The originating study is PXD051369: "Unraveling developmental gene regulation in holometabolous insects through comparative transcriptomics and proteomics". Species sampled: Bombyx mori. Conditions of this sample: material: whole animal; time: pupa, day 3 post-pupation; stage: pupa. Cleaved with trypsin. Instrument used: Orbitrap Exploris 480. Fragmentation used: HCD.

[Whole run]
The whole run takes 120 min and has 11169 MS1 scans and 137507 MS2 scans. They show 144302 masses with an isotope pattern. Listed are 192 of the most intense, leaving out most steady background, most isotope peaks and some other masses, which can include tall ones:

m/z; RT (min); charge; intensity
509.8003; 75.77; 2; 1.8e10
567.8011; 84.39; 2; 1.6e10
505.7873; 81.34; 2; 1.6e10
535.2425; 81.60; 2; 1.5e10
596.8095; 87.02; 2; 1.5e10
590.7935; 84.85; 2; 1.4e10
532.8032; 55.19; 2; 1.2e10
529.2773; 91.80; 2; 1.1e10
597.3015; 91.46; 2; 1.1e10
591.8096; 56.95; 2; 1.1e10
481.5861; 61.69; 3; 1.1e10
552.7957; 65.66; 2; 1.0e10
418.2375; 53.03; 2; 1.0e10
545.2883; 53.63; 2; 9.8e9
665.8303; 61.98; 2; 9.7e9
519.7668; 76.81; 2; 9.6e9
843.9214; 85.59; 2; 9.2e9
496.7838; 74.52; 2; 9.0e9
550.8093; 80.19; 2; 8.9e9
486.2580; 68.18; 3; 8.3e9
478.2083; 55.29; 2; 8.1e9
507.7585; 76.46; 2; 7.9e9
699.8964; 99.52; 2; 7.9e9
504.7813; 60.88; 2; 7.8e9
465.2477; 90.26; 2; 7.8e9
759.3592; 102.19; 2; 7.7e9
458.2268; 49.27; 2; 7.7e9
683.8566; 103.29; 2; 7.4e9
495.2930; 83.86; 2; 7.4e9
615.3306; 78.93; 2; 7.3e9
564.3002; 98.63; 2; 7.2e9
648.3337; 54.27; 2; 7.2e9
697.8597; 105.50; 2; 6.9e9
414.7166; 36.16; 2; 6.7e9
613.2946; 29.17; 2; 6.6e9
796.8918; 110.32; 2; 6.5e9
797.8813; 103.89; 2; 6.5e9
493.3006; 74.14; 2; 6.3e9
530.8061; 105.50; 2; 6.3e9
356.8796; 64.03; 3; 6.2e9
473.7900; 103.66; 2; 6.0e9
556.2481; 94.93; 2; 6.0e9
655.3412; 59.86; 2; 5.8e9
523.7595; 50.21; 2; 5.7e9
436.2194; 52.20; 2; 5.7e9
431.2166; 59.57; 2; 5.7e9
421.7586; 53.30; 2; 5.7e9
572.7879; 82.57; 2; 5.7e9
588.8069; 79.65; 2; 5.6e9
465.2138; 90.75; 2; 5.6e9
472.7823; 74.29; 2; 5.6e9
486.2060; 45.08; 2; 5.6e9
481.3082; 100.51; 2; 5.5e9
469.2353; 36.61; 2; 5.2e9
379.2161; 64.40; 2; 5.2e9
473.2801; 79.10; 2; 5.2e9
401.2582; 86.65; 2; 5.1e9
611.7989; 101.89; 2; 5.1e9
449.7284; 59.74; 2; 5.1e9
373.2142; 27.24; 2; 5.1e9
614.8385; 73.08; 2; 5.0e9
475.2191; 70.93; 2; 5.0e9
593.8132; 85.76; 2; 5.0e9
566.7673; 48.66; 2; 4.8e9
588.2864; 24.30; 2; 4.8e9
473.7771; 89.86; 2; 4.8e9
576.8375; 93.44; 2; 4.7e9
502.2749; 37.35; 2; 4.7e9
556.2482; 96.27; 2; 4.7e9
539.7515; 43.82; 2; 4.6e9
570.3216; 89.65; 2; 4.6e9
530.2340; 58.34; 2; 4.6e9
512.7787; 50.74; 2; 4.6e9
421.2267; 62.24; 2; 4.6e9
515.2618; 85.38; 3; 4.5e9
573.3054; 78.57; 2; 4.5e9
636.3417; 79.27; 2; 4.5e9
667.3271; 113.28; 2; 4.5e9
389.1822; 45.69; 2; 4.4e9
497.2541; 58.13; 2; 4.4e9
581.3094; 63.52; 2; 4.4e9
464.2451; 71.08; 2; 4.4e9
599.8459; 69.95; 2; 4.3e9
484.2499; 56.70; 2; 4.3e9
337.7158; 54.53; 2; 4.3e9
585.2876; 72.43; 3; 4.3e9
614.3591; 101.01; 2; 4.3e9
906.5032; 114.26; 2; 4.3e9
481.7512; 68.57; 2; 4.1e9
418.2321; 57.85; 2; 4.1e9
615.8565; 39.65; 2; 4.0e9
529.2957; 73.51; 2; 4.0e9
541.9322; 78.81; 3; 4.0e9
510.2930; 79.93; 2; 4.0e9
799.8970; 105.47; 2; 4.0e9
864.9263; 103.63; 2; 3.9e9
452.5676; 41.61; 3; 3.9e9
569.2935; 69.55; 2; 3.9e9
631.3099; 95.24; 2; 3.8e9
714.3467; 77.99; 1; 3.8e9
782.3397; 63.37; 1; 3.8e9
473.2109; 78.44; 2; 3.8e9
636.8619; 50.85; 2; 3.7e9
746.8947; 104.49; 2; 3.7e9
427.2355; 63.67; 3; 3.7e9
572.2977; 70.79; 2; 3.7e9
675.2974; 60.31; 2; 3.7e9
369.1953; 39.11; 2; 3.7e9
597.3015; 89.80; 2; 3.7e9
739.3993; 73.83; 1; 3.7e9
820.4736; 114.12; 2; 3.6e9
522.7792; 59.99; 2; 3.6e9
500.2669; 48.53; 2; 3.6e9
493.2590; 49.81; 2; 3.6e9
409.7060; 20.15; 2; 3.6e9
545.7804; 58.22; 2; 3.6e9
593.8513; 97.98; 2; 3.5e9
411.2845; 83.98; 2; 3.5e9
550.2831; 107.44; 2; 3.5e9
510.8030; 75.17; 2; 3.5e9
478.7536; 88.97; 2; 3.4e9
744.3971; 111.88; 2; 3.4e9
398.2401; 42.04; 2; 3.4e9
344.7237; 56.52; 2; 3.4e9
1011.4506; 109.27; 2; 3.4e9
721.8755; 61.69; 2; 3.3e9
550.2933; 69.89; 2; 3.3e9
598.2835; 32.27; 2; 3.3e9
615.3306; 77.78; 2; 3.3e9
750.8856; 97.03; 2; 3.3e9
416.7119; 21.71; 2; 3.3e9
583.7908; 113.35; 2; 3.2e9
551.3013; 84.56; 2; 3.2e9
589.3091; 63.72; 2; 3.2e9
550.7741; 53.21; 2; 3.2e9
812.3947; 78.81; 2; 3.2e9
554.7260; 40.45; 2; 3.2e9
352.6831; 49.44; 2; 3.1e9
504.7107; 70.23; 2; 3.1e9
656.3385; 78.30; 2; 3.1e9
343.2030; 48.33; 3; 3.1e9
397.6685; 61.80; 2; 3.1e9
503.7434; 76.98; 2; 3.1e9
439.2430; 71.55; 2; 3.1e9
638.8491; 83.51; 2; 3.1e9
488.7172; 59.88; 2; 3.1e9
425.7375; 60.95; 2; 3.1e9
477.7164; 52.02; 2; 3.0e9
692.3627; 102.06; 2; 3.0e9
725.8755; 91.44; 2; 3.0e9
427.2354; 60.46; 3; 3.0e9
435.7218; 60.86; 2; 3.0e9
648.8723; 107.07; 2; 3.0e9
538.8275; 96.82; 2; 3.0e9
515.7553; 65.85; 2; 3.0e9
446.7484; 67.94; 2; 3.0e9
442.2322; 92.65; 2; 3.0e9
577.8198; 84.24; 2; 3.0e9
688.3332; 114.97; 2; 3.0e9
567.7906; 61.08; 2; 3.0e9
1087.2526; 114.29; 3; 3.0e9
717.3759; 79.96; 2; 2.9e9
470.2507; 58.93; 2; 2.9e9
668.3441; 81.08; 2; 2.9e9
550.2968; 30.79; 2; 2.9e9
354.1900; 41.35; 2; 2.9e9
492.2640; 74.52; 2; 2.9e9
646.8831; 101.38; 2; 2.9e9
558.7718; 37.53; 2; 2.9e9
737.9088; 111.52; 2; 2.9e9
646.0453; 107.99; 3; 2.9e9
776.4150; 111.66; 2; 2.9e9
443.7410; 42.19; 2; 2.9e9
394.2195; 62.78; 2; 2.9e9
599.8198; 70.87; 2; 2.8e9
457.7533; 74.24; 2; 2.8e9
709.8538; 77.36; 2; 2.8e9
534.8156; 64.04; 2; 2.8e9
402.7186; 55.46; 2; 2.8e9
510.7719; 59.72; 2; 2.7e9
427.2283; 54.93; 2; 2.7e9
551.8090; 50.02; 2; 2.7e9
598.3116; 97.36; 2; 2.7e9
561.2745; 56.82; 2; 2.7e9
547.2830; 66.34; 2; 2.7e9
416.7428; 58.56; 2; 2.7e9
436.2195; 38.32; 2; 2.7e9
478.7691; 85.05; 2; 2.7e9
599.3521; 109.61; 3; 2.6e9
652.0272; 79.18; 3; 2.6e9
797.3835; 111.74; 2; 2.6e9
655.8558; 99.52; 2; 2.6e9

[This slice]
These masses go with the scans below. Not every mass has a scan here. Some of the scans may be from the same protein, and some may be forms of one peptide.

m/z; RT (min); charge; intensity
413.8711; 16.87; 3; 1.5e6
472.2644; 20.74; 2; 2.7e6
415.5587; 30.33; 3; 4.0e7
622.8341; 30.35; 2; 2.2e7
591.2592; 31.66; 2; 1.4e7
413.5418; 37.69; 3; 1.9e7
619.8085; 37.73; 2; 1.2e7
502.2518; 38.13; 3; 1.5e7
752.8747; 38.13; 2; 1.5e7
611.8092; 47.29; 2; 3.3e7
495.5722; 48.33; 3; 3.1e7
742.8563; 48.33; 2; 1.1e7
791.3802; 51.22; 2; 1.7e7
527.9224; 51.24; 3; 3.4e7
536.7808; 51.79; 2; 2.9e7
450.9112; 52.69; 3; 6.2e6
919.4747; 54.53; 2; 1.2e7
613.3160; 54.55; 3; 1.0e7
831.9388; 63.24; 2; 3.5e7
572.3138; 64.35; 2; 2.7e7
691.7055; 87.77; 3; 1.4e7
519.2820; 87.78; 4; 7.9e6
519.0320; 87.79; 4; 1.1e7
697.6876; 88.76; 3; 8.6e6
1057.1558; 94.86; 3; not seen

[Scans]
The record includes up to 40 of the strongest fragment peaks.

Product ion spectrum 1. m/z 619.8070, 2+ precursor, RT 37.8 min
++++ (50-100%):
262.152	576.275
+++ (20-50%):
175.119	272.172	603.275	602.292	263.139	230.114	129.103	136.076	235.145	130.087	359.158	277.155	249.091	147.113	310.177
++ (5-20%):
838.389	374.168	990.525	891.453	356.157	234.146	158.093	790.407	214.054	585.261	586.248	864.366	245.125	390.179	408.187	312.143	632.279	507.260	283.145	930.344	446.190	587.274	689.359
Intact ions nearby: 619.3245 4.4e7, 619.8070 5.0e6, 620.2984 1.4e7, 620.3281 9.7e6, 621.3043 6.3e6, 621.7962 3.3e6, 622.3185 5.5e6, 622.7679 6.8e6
Interpreted peaks: 175.119 (y1 +R) | 689.359 (y6) | 790.407 (y7 +T) | 891.453 (y8 +T) | 990.525 (y9 +V) | 249.091 (b2 +TM[Oxidation]) | 158.093 (y1-NH3)
Candidates:
* TM[Oxidation]VTTGDQLTR (very high, 99%)
Protein: FERM domain-containing protein (A0A8R2R863)

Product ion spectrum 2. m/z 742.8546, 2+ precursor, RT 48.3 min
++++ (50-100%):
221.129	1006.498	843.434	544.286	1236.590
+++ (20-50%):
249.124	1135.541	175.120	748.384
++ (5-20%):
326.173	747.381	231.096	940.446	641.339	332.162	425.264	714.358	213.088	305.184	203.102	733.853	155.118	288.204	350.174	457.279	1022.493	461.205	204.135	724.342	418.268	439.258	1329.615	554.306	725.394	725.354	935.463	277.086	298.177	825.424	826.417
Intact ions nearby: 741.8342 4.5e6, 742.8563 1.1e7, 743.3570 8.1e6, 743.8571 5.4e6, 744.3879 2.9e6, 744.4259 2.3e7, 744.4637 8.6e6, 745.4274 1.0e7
Interpreted peaks: 175.120 (y1 +R) | 288.204 (y2 +I) | 425.264 (y3 +H) | 554.306 (y4 +E) | 641.339 (y5 +S) | 843.434 (y7 +TT) | 1006.498 (y8 +Y) | 1135.541 (y9 +E) | 1236.590 (y10 +T) | 249.124 (b2 +TF) | 350.174 (b3 +T) | 725.354 (y6-NH3) | 825.424 (y7-H2O) | 332.162 (b3-H2O) | 461.205 (b4-H2O) | 221.129 (a2) | 733.853 (p-H2O 2+) | 203.102 (internal TT) | 213.088 (internal TE-H2O) | 231.096 (internal TE)
Candidates:
* TFTEYTTSEHIR (very high, 99%)
Protein: FERM domain-containing protein (A0A8R2R863)

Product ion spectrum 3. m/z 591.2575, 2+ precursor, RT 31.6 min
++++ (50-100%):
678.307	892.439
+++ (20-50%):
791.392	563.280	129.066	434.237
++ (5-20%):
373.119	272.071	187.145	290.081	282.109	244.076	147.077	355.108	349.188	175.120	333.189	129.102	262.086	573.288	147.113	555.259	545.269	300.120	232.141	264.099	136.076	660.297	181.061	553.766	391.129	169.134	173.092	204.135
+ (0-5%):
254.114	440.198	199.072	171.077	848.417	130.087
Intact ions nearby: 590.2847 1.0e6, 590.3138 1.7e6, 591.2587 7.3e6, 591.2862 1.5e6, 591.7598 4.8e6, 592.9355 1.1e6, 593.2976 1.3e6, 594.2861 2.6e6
Interpreted peaks: 175.120 (y1 +R) | 232.141 (y2 +G) | 333.189 (y3 +T) | 434.237 (y4 +T) | 563.280 (y5 +E) | 678.307 (y6 +D) | 791.392 (y7 +I) | 892.439 (y8 +T) | 290.081 (b2 +EC[Carbamidomethyl]) | 391.129 (b3 +T) | 545.269 (y5-H2O) | 660.297 (y6-H2O) | 272.071 (b2-H2O) | 373.119 (b3-H2O) | 262.086 (a2)
Candidates:
* EC[Carbamidomethyl]TIDETTGR (very high, 99%)
Protein: FERM domain-containing protein (A0A8R2R863)

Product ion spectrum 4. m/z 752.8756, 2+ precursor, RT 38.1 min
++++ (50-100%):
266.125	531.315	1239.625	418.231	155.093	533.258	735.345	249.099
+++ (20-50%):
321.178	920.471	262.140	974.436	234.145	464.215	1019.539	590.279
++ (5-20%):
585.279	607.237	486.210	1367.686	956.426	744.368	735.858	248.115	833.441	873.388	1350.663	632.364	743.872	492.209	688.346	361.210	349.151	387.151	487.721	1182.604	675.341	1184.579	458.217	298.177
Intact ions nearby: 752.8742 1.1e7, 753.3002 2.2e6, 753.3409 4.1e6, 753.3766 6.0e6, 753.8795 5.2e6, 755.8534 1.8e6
Interpreted peaks: 234.145 (y2 +SK) | 321.178 (y3 +S) | 531.315 (y5 +PL) | 632.364 (y6 +T) | 833.441 (y8 +SN) | 920.471 (y9 +S) | 1019.539 (y10 +V) | 1182.604 (y11 +Y) | 1239.625 (y12 +G) | 1367.686 (y13 +Q) | 266.125 (b2 +HQ) | 486.210 (b4 +GY) | 585.279 (b5 +V) | 873.388 (b8 +SSN) | 974.436 (b9 +T) | 487.721 (b9 2+) | 1184.579 (b11 +PL) | 1350.663 (y13-NH3) | 675.341 (y13-H2O 2+) | 248.115 (b2-H2O) | 249.099 (b2-NH3) | 956.426 (b9-H2O) | 458.217 (a4) | 743.872 (p-H2O 2+) | 744.368 (p-NH3 2+) | 298.177 (internal PLS) | 349.151 (internal QGY)
Candidates:
* HQGYVSSNTPLSSK (very high, 99%)
Protein: FERM domain-containing protein (A0A8R2R863)

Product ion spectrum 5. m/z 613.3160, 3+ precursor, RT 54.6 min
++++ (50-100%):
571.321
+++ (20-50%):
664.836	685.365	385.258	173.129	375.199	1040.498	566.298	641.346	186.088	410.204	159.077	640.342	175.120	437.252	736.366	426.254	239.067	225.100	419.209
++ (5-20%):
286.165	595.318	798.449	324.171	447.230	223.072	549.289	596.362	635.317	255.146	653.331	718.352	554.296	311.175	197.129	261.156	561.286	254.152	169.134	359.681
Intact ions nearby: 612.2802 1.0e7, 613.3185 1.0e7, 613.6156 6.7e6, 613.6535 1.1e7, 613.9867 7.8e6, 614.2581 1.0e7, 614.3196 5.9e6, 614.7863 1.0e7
Interpreted peaks: 261.156 (y2 +NK) | 375.199 (y3 +N) | 571.321 (y5 +PV) | 286.165 (y5 2+) | 685.365 (y6 +N) | 798.449 (y7 +L) | 225.100 (b2 +HS) | 324.171 (b3 +V) | 437.252 (b4 +I) | 566.298 (b5 +E) | 653.331 (b6 +S) | 1040.498 (b10) | 554.296 (y5-NH3) | 635.317 (b6-H2O) | 736.366 (b7-H2O) | 419.209 (b8-H2O 2+) | 159.077 (internal TG) | 169.134 (internal PV-CO) | 186.088 (internal GQ) | 197.129 (internal PV) | 311.175 (internal NPV)
Candidates:
* HSVIESTTGQLNPVNNK (high, 90%)
Protein: FERM domain-containing protein (A0A8R2R863)

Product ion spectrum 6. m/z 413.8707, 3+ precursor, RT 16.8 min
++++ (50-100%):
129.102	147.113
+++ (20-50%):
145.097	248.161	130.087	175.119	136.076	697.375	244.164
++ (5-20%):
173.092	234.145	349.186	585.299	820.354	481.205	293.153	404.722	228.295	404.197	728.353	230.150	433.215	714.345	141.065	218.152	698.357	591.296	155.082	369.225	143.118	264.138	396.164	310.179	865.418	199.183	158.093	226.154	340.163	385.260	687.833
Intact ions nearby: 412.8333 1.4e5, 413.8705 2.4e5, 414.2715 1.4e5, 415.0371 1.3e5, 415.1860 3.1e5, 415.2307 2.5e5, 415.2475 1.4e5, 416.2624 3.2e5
Interpreted peaks: 147.113 (y1 +K) | 248.161 (y2 +T) | 591.296 (y5 +DLD) | 728.353 (y6 +H) | 865.418 (y7 +H) | 433.215 (y7 2+) | 173.092 (b2 +TA) | 129.102 (y1-H2O) | 130.087 (y1-NH3) | 230.150 (y2-H2O) | 155.082 (b2-H2O) | 145.097 (a2) | 340.163 (internal TTH) | 481.205 (internal HDLD)
Candidates:
* TATTHHDLDTK (very high, 99%)
Protein: FERM domain-containing protein (A0A8R2R863)

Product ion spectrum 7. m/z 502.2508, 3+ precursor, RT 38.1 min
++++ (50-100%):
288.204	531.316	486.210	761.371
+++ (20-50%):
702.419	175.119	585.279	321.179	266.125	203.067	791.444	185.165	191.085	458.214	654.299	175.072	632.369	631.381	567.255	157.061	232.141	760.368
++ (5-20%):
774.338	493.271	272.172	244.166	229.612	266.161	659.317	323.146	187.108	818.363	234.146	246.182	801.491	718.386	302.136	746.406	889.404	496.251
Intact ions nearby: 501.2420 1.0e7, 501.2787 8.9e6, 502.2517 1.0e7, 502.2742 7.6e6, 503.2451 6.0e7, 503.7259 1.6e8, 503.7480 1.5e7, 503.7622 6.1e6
The same neutral mass as scan 4, in a different charge state and at about the same time. Shared peaks include scan 4's b2, b4, b5, y2, y3, y5 and y6.
Interpreted peaks: 234.146 (y2 +SK) | 321.179 (y3 +S) | 531.316 (y5 +PL) | 266.161 (y5 2+) | 632.369 (y6 +T) | 746.406 (y7 +N) | 266.125 (b2 +HQ) | 323.146 (b3 +G) | 486.210 (b4 +Y) | 585.279 (b5 +V) | 654.299 (b6-H2O) | 458.214 (a4) | 496.251 (p-H2O 3+)
Candidates:
* HQGYVSSNTPLSSK (very high, 99%)
Protein: FERM domain-containing protein (A0A8R2R863)

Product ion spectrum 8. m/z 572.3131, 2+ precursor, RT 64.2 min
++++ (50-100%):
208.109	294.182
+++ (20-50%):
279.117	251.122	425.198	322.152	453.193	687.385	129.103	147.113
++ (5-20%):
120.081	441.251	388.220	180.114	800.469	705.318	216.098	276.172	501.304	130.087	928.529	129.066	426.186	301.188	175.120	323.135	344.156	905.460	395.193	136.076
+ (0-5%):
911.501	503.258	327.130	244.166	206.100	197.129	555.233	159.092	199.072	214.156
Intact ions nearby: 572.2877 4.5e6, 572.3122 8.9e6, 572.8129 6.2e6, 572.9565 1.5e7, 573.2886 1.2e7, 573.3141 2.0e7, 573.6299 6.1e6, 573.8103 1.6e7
Interpreted peaks: 147.113 (y1 +K) | 244.166 (y2 +P) | 301.188 (y3 +G) | 388.220 (y4 +S) | 501.304 (y5 +I) | 687.385 (y6 +W) | 800.469 (y7 +I) | 928.529 (y8 +Q) | 216.098 (b2 +TN) | 344.156 (b3 +Q) | 129.103 (y1-H2O) | 130.087 (y1-NH3) | 911.501 (y8-NH3) | 199.072 (b2-NH3) | 327.130 (b3-NH3) | 159.092 (Imm-W)
Candidates:
* TNQIWISGPK (very high, 99%)
Protein: FERM domain-containing protein (A0A8R2R863)

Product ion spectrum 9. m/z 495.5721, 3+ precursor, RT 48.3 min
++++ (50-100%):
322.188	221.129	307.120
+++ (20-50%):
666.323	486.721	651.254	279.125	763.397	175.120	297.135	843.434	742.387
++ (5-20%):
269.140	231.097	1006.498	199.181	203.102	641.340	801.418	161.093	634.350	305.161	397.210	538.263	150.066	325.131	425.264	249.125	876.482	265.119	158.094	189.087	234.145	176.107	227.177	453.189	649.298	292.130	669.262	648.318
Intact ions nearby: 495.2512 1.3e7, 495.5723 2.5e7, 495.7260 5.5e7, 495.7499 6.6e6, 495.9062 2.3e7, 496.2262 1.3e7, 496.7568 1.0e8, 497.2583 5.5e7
Same neutral mass as scan 2, in a different charge state and at about the same time. Shared peaks include scan 2's b2, y1, y3, y5, y7 and y8.
Interpreted peaks: 175.120 (y1 +R) | 425.264 (y3 +HI) | 641.340 (y5 +SE) | 742.387 (y6 +T) | 843.434 (y7 +T) | 1006.498 (y8 +Y) | 249.125 (b2 +TF) | 158.094 (y1-NH3) | 269.140 (y4-NH3 2+) | 221.129 (a2)
Candidates:
* TFTEYTTSEHIR (very high, 99%)
Protein: FERM domain-containing protein (A0A8R2R863)

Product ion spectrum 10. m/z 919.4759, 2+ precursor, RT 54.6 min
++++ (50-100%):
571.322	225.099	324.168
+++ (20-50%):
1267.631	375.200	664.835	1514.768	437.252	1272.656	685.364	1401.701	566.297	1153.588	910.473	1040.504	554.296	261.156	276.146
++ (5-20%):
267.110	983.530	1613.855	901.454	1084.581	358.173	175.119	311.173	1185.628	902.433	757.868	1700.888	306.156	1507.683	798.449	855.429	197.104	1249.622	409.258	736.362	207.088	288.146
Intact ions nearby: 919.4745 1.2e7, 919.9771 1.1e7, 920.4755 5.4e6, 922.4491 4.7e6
The same neutral mass as scan 5, in a different charge state and at about the same time. Recurring here: scan 5's b4, b5, b10, y2, y3, y5, y6 and y7.
Interpreted peaks: 261.156 (y2 +NK) | 375.200 (y3 +N) | 571.322 (y5 +PV) | 685.364 (y6 +N) | 798.449 (y7 +L) | 983.530 (y9 +GQ) | 1084.581 (y10 +T) | 1185.628 (y11 +T) | 1272.656 (y12 +S) | 1401.701 (y13 +E) | 1613.855 (y15 +VI) | 1700.888 (y16 +S) | 225.099 (b2 +HS) | 324.168 (b3 +V) | 437.252 (b4 +I) | 566.297 (b5 +E) | 855.429 (b8 +STT) | 1040.504 (b10 +GQ) | 1153.588 (b11 +L) | 1267.631 (b12 +N) | 358.173 (y3-NH3) | 554.296 (y5-NH3) | 207.088 (b2-H2O) | 306.156 (b3-H2O) | 736.362 (b7-H2O) | 1249.622 (b12-H2O) | 197.104 (a2) | 409.258 (a4) | 910.473 (p-H2O 2+) | 311.173 (internal NPV)
Candidates:
* HSVIESTTGQLNPVNNK (very high, 99%)
Protein: FERM domain-containing protein (A0A8R2R863)

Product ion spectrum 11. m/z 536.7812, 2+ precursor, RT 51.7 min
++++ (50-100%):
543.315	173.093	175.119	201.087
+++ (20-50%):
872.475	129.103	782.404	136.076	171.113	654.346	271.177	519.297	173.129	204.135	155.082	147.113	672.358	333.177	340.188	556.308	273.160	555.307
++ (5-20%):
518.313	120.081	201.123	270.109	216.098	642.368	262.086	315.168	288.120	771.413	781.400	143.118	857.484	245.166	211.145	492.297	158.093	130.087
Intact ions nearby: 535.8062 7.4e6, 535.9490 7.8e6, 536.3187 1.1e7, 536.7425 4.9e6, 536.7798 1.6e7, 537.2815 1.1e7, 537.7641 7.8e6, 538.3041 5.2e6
Interpreted peaks: 147.113 (y1 +K) | 204.135 (y2 +G) | 333.177 (y3 +E) | 543.315 (y5 +PL) | 672.358 (y6 +E) | 872.475 (y8 +SL) | 201.087 (b2 +AE) | 288.120 (b3 +S) | 129.103 (y1-H2O) | 130.087 (y1-NH3) | 315.168 (y3-H2O) | 654.346 (y6-H2O) | 270.109 (b3-H2O) | 173.093 (a2) | 173.129 (internal SL-CO) | 201.123 (internal SL) | 211.145 (internal PL) | 340.188 (internal LEP)
Candidates:
* AESLEPLEGK (very high, 99%)
Protein: FERM domain-containing protein (A0A8R2R863)

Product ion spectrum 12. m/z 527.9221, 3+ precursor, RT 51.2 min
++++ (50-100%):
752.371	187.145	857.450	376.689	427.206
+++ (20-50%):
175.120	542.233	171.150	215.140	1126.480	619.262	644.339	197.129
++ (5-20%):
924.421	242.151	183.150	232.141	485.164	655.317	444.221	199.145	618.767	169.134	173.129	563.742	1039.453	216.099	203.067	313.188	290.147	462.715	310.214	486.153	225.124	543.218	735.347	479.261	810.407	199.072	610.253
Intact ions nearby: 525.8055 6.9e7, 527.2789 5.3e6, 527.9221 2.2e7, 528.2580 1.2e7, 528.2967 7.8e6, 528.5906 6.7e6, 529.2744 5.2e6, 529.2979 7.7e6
Interpreted peaks: 175.120 (y1 +R) | 290.147 (y2 +D) | 427.206 (y3 +H) | 542.233 (y4 +D) | 655.317 (y5 +I) | 752.371 (y6 +P) | 376.689 (y6 2+) | 924.421 (y8 +GD) | 462.715 (y8 2+) | 1039.453 (y9 +D) | 1126.480 (y10 +S) | 563.742 (y10 2+) | 215.140 (b2 +IT) | 735.347 (y6-NH3) | 618.767 (y11-H2O 2+) | 619.262 (y11-NH3 2+) | 197.129 (b2-H2O) | 310.214 (b3-H2O) | 187.145 (a2) | 203.067 (internal SD) | 216.099 (internal QS) | 242.151 (internal IQ)
Candidates:
* ITIQSDGDPIDHDR (very high, 99%)
Protein: FERM domain-containing protein (A0A8R2R863)
Likely also present: VVGGVTVPDGR, 2+, precursor 528.30. Ions: 199.145 (b2) | 232.141 (y2) | 313.188 (b4) | 444.221 (y4) | 644.339 (y6) | 857.450 (y9)

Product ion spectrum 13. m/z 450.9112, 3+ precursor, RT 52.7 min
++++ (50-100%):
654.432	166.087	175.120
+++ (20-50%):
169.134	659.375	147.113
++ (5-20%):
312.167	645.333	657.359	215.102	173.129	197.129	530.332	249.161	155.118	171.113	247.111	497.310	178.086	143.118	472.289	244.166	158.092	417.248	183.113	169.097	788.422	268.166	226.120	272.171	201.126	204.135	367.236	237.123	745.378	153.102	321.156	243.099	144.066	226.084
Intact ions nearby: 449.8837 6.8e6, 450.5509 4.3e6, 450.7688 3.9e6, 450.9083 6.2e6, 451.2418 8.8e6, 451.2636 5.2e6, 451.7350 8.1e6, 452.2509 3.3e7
Interpreted peaks: none
Candidates: unknown

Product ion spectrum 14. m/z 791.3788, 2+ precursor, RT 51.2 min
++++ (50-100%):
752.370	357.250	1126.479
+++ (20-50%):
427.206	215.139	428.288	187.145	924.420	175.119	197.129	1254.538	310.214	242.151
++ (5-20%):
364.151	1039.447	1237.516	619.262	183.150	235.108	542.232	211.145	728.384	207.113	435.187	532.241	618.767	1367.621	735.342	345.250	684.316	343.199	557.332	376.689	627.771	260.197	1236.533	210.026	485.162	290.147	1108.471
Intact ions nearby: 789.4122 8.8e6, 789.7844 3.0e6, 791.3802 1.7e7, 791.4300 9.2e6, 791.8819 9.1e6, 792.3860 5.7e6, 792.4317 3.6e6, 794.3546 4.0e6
The same neutral mass as scan 12, at another charge and at about the same time. Recurring here: scan 12's y1, y2, y3, y4, y6, y8, y9 and y10.
Interpreted peaks: 175.119 (y1 +R) | 290.147 (y2 +D) | 427.206 (y3 +H) | 542.232 (y4 +D) | 752.370 (y6 +PI) | 924.420 (y8 +GD) | 1039.447 (y9 +D) | 1126.479 (y10 +S) | 1254.538 (y11 +Q) | 627.771 (y11 2+) | 1367.621 (y12 +I) | 684.316 (y12 2+) | 215.139 (b2 +IT) | 735.342 (y6-NH3) | 1108.471 (y10-H2O) | 1236.533 (y11-H2O) | 1237.516 (y11-NH3) | 618.767 (y11-H2O 2+) | 619.262 (y11-NH3 2+) | 197.129 (b2-H2O) | 310.214 (b3-H2O) | 187.145 (a2) | 183.150 (internal PI-CO) | 211.145 (internal PI) | 242.151 (internal IQ) | 343.199 (internal TIQ)
Candidates:
* ITIQSDGDPIDHDR (very high, 99%)
Protein: FERM domain-containing protein (A0A8R2R863)

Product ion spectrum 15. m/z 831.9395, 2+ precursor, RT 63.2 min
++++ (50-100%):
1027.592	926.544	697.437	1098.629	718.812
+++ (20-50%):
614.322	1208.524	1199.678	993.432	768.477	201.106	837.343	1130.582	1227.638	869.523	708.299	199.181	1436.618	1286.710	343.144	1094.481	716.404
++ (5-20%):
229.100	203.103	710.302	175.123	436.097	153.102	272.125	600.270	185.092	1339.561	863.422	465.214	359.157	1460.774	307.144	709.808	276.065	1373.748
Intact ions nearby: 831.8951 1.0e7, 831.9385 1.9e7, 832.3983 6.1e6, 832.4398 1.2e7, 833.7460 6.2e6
Interpreted peaks: 697.437 (y7) | 768.477 (y8 +A) | 869.523 (y9 +T) | 926.544 (y10 +G) | 1027.592 (y11 +T) | 1098.629 (y12 +A) | 1199.678 (y13 +T) | 1286.710 (y14 +S) | 1373.748 (y15 +S) | 1460.774 (y16 +S) | 203.103 (b2 +TT) | 185.092 (b2-H2O) | 272.125 (b3-H2O) | 359.157 (b4-H2O)
Candidates:
* TTSSSTATGTAPLGAALR (very high, 99%)
Protein: FERM domain-containing protein (A0A8R2R863)
Likely also present: LLPMNTGVEGGESAC[Carbamidomethyl]K, 2+, precursor 831.90. Ions: 307.144 (y2) | 465.214 (y4) | 708.299 (y7) | 837.343 (y8) | 993.432 (y10) | 1094.481 (y11) | 1208.524 (y12) | 1339.561 (y13) | 1436.618 (y14)

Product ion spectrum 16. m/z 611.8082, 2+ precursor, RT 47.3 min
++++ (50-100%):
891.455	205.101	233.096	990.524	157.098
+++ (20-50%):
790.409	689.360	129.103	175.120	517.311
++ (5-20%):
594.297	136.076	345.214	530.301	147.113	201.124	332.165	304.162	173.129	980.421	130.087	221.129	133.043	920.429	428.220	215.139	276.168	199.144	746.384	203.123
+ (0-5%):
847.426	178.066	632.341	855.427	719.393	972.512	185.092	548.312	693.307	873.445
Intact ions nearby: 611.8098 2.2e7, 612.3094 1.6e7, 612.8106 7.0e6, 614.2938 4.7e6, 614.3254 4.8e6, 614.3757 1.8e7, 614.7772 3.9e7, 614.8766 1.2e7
Relative to scan 1, the neutral mass is about 16.00 Da lighter. The peaks in common include that scan's y1, y6, y7, y8 and y9. Moved by the same mass: scan 1's b2 to 233.096.
Interpreted peaks: 175.120 (y1 +R) | 276.168 (y2 +T) | 517.311 (y4 +QL) | 632.341 (y5 +D) | 689.360 (y6 +G) | 790.409 (y7 +T) | 891.455 (y8 +T) | 990.524 (y9 +V) | 233.096 (b2 +TM) | 332.165 (b3 +V) | 873.445 (y8-H2O) | 972.512 (y9-H2O) | 205.101 (a2) | 173.129 (internal VT-CO) | 201.124 (internal VT) | 215.139 (internal LT)
Candidates:
* TMVTTGDQLTR (very high, 99%)
Protein: FERM domain-containing protein (A0A8R2R863)

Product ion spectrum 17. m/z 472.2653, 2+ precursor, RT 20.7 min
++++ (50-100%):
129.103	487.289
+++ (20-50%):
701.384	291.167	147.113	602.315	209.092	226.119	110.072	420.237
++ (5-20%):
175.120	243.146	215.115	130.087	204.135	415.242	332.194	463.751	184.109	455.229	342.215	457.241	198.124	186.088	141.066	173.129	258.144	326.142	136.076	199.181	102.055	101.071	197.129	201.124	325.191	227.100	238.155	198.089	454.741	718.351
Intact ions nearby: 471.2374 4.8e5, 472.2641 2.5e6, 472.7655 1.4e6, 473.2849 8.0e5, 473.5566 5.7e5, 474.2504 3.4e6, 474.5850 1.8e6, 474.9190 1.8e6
Interpreted peaks: 147.113 (y1 +K) | 204.135 (y2 +G) | 291.167 (y3 +S) | 487.289 (y5 +PV) | 602.315 (y6 +D) | 701.384 (y7 +V) | 415.242 (y8 2+ +K) | 243.146 (b2 +NK) | 342.215 (b3 +V) | 457.241 (b4 +D) | 129.103 (y1-H2O) | 130.087 (y1-NH3) | 226.119 (b2-NH3) | 325.191 (b3-NH3) | 463.751 (p-NH3 2+) | 197.129 (internal PV)
Candidates:
* NKVDPVSGK (very high, 99%)
Protein: FERM domain-containing protein (A0A8R2R863)

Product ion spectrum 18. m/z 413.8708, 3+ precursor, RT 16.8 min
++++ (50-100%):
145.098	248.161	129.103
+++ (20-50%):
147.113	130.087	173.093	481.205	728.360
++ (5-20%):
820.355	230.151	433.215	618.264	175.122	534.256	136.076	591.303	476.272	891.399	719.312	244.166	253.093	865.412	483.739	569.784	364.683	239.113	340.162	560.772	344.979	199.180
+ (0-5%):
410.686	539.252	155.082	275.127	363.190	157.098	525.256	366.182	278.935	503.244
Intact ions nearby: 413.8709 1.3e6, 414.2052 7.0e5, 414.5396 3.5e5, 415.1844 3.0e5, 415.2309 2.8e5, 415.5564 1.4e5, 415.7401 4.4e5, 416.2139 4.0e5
The same precursor as scan 6 and at about the same time. Recurring here: scan 6's b2, y1, y2, y5, y6, y7 and y7 2+.
Interpreted peaks: 147.113 (y1 +K) | 248.161 (y2 +T) | 363.190 (y3 +D) | 476.272 (y4 +L) | 591.303 (y5 +D) | 728.360 (y6 +H) | 364.683 (y6 2+) | 865.412 (y7 +H) | 433.215 (y7 2+) | 483.739 (y8 2+ +T) | 534.256 (y9 2+ +T) | 569.784 (y10 2+ +A) | 173.093 (b2 +TA) | 129.103 (y1-H2O) | 130.087 (y1-NH3) | 230.151 (y2-H2O) | 525.256 (y9-H2O 2+) | 560.772 (y10-H2O 2+) | 155.082 (b2-H2O) | 145.098 (a2) | 239.113 (internal TH) | 253.093 (internal HD) | 275.127 (internal HH) | 340.162 (internal TTH) | 481.205 (internal HDLD)
Candidates:
* TATTHHDLDTK (very high, 99%)
Protein: FERM domain-containing protein (A0A8R2R863)

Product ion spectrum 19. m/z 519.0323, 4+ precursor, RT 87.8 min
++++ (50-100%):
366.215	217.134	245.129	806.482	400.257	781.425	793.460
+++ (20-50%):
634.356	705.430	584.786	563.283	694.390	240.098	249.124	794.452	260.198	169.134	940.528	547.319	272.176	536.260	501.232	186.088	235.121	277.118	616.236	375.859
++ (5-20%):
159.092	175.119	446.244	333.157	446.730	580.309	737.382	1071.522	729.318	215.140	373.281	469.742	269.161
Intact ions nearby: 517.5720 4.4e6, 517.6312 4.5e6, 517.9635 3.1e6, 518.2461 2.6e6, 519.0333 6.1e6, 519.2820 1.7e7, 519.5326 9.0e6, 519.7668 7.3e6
Interpreted peaks: 260.198 (y2 +LK) | 373.281 (y3 +L) | 705.430 (y6 +GQF) | 806.482 (y7 +T) | 277.118 (b2 +FE) | 616.236 (b5 +SHD) | 729.318 (b6 +L) | 1071.522 (b9 +KVD) | 536.260 (b9 2+) | 584.786 (b10 2+ +P) | 469.742 (b8-H2O 2+) | 249.124 (a2) | 333.157 (internal GQF) | 446.244 (internal GQFL)
Candidates:
* FESHDLKVDPVTGQFLLK (very high, 99%)
Protein: FERM domain-containing protein (A0A8R2R863)

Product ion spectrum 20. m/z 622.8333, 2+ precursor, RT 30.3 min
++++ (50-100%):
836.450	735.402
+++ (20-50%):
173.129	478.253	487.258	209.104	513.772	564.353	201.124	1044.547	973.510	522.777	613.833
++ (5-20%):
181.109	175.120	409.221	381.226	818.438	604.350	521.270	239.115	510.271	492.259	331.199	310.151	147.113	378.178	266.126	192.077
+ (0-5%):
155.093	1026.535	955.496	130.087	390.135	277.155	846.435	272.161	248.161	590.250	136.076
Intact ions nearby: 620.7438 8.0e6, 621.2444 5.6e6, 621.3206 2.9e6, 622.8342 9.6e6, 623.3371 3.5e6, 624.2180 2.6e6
Interpreted peaks: 175.120 (y1 +R) | 521.270 (y5) | 735.402 (y7 +LT) | 836.450 (y8 +T) | 973.510 (y9 +H) | 487.258 (y9 2+) | 1044.547 (y10 +A) | 522.777 (y10 2+) | 201.124 (b2 +TV) | 272.161 (b3 +A) | 409.221 (b4 +H) | 510.271 (b5 +T) | 818.438 (y8-H2O) | 955.496 (y9-H2O) | 478.253 (y9-H2O 2+) | 1026.535 (y10-H2O) | 513.772 (y10-H2O 2+) | 492.259 (b5-H2O) | 173.129 (a2) | 381.226 (a4) | 613.833 (p-H2O 2+) | 181.109 (internal AH-CO) | 209.104 (internal AH) | 239.115 (internal HT) | 310.151 (internal AHT)
Candidates:
* TVAHTLTSSATR (very high, 99%)
Protein: FERM domain-containing protein (A0A8R2R863)

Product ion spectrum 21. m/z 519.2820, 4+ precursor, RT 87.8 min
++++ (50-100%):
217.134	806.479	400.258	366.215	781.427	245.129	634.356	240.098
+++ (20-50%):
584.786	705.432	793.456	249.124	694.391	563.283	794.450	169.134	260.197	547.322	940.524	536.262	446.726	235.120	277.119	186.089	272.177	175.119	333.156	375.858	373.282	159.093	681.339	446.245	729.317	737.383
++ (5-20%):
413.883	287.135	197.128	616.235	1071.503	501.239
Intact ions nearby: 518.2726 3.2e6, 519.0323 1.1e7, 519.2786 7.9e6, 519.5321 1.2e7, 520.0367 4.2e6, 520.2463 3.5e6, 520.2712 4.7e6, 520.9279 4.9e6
Interpreted peaks: 260.197 (y2 +LK) | 373.282 (y3 +L) | 705.432 (y6 +GQF) | 806.479 (y7 +T) | 277.119 (b2 +FE) | 616.235 (b5 +SHD) | 729.317 (b6 +L) | 1071.503 (b9 +KVD) | 536.262 (b9 2+) | 584.786 (b10 2+ +P) | 249.124 (a2) | 287.135 (internal TGQ) | 333.156 (internal GQF)
Candidates:
* FESHDLKVDPVTGQFLLK selected as M+1 (very high, 99%)
Protein: FERM domain-containing protein (A0A8R2R863)

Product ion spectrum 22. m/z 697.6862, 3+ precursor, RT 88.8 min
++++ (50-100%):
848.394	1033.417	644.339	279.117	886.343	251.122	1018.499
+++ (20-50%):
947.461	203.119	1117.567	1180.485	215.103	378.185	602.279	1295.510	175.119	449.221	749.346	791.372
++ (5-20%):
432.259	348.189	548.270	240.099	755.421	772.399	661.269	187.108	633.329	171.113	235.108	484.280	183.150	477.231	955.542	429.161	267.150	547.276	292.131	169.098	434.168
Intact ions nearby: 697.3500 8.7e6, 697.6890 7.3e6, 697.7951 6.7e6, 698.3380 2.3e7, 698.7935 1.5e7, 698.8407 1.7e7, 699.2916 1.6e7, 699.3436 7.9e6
Interpreted peaks: none
Candidates: none found
Part of the spectrum fits: FMVAVGGWAEGGSK, 2+, precursor 698.34. Ions: 279.117 (b2) | 348.189 (y4) | 378.185 (b3) | 449.221 (b4) | 477.231 (y5) | 548.270 (y6) | 791.372 (y8) | 848.394 (y9) | 947.461 (y10) | 1018.499 (y11) | 1117.567 (y12)

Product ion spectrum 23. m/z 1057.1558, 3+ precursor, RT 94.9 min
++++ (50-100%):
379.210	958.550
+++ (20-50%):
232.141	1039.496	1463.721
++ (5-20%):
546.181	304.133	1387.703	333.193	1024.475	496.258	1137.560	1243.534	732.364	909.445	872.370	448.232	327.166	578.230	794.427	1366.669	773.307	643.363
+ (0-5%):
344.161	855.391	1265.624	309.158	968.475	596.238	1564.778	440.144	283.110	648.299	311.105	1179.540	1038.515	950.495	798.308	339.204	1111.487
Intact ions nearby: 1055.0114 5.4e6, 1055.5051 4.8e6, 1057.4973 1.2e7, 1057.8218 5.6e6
Interpreted peaks: none
Candidates: unidentified

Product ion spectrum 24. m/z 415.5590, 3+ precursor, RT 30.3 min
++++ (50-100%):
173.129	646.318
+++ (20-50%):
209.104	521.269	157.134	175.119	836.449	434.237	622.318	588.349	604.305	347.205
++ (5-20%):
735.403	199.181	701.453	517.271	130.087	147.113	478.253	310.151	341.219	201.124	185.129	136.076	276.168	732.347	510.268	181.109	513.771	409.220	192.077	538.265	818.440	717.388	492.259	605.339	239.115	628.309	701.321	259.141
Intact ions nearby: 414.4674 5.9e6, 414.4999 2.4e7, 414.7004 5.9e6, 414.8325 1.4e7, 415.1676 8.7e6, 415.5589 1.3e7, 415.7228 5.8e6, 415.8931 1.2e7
The same neutral mass as scan 20, in a different charge state and at about the same time. The peaks in common include that scan's b2, b4, b5, y1, y5, y7 and y8.
Interpreted peaks: 175.119 (y1 +R) | 276.168 (y2 +T) | 347.205 (y3 +A) | 434.237 (y4 +S) | 521.269 (y5 +S) | 622.318 (y6 +T) | 735.403 (y7 +L) | 836.449 (y8 +T) | 201.124 (b2 +TV) | 409.220 (b4 +AH) | 510.268 (b5 +T) | 259.141 (y2-NH3) | 604.305 (y6-H2O) | 717.388 (y7-H2O) | 818.440 (y8-H2O) | 478.253 (y9-H2O 2+) | 513.771 (y10-H2O 2+) | 492.259 (b5-H2O) | 605.339 (b6-H2O) | 173.129 (a2) | 181.109 (internal AH-CO) | 209.104 (internal AH) | 239.115 (internal HT) | 310.151 (internal AHT)
Candidates:
* TVAHTLTSSATR (very high, 99%)
Protein: FERM domain-containing protein (A0A8R2R863)

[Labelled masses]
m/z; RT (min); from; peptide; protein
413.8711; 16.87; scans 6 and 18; TATTHHDLDTK; FERM domain-containing protein (A0A8R2R863)
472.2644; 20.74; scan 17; NKVDPVSGK; FERM domain-containing protein (A0A8R2R863)
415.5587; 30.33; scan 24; TVAHTLTSSATR; FERM domain-containing protein (A0A8R2R863)
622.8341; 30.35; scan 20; TVAHTLTSSATR; FERM domain-containing protein (A0A8R2R863)
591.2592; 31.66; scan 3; EC[Carbamidomethyl]TIDETTGR; FERM domain-containing protein (A0A8R2R863)
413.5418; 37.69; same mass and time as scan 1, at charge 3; TM[Oxidation]VTTGDQLTR; FERM domain-containing protein (A0A8R2R863)
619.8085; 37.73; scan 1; TM[Oxidation]VTTGDQLTR; FERM domain-containing protein (A0A8R2R863)
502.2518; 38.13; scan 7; HQGYVSSNTPLSSK; FERM domain-containing protein (A0A8R2R863)
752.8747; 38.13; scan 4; HQGYVSSNTPLSSK; FERM domain-containing protein (A0A8R2R863)
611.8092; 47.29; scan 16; TMVTTGDQLTR; FERM domain-containing protein (A0A8R2R863)
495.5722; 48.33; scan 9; TFTEYTTSEHIR; FERM domain-containing protein (A0A8R2R863)
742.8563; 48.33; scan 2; TFTEYTTSEHIR; FERM domain-containing protein (A0A8R2R863)
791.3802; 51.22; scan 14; ITIQSDGDPIDHDR; FERM domain-containing protein (A0A8R2R863)
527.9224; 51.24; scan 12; ITIQSDGDPIDHDR; FERM domain-containing protein (A0A8R2R863)
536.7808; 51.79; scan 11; AESLEPLEGK; FERM domain-containing protein (A0A8R2R863)
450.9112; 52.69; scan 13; unknown; -
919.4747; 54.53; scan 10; HSVIESTTGQLNPVNNK; FERM domain-containing protein (A0A8R2R863)
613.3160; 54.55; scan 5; HSVIESTTGQLNPVNNK; FERM domain-containing protein (A0A8R2R863)
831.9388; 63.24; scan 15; TTSSSTATGTAPLGAALR; FERM domain-containing protein (A0A8R2R863)
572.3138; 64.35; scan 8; TNQIWISGPK; FERM domain-containing protein (A0A8R2R863)
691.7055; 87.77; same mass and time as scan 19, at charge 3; FESHDLKVDPVTGQFLLK; FERM domain-containing protein (A0A8R2R863)
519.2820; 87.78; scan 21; FESHDLKVDPVTGQFLLK selected as M+1; FERM domain-containing protein (A0A8R2R863)
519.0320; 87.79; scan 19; FESHDLKVDPVTGQFLLK; FERM domain-containing protein (A0A8R2R863)
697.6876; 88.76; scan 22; unknown; -
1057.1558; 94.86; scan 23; unknown; -

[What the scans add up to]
- Scans 1, 2, 3, 4, 5, 6, 7, 8, 9, 10, 11, 12, 14, 15, 16, 17, 18, 19, 20, 21 and 24: 13 peptides of FERM domain-containing protein (A0A8R2R863). These scans cover residues 2339-2355, 2380-2397, 2423-2431, 2447-2456, 2576-2585, 2726-2751, 2808-2817, 2830-2840, 2850-2861, 2873-2883, 2920-2937 and 2991-3004 of its 3034 residues.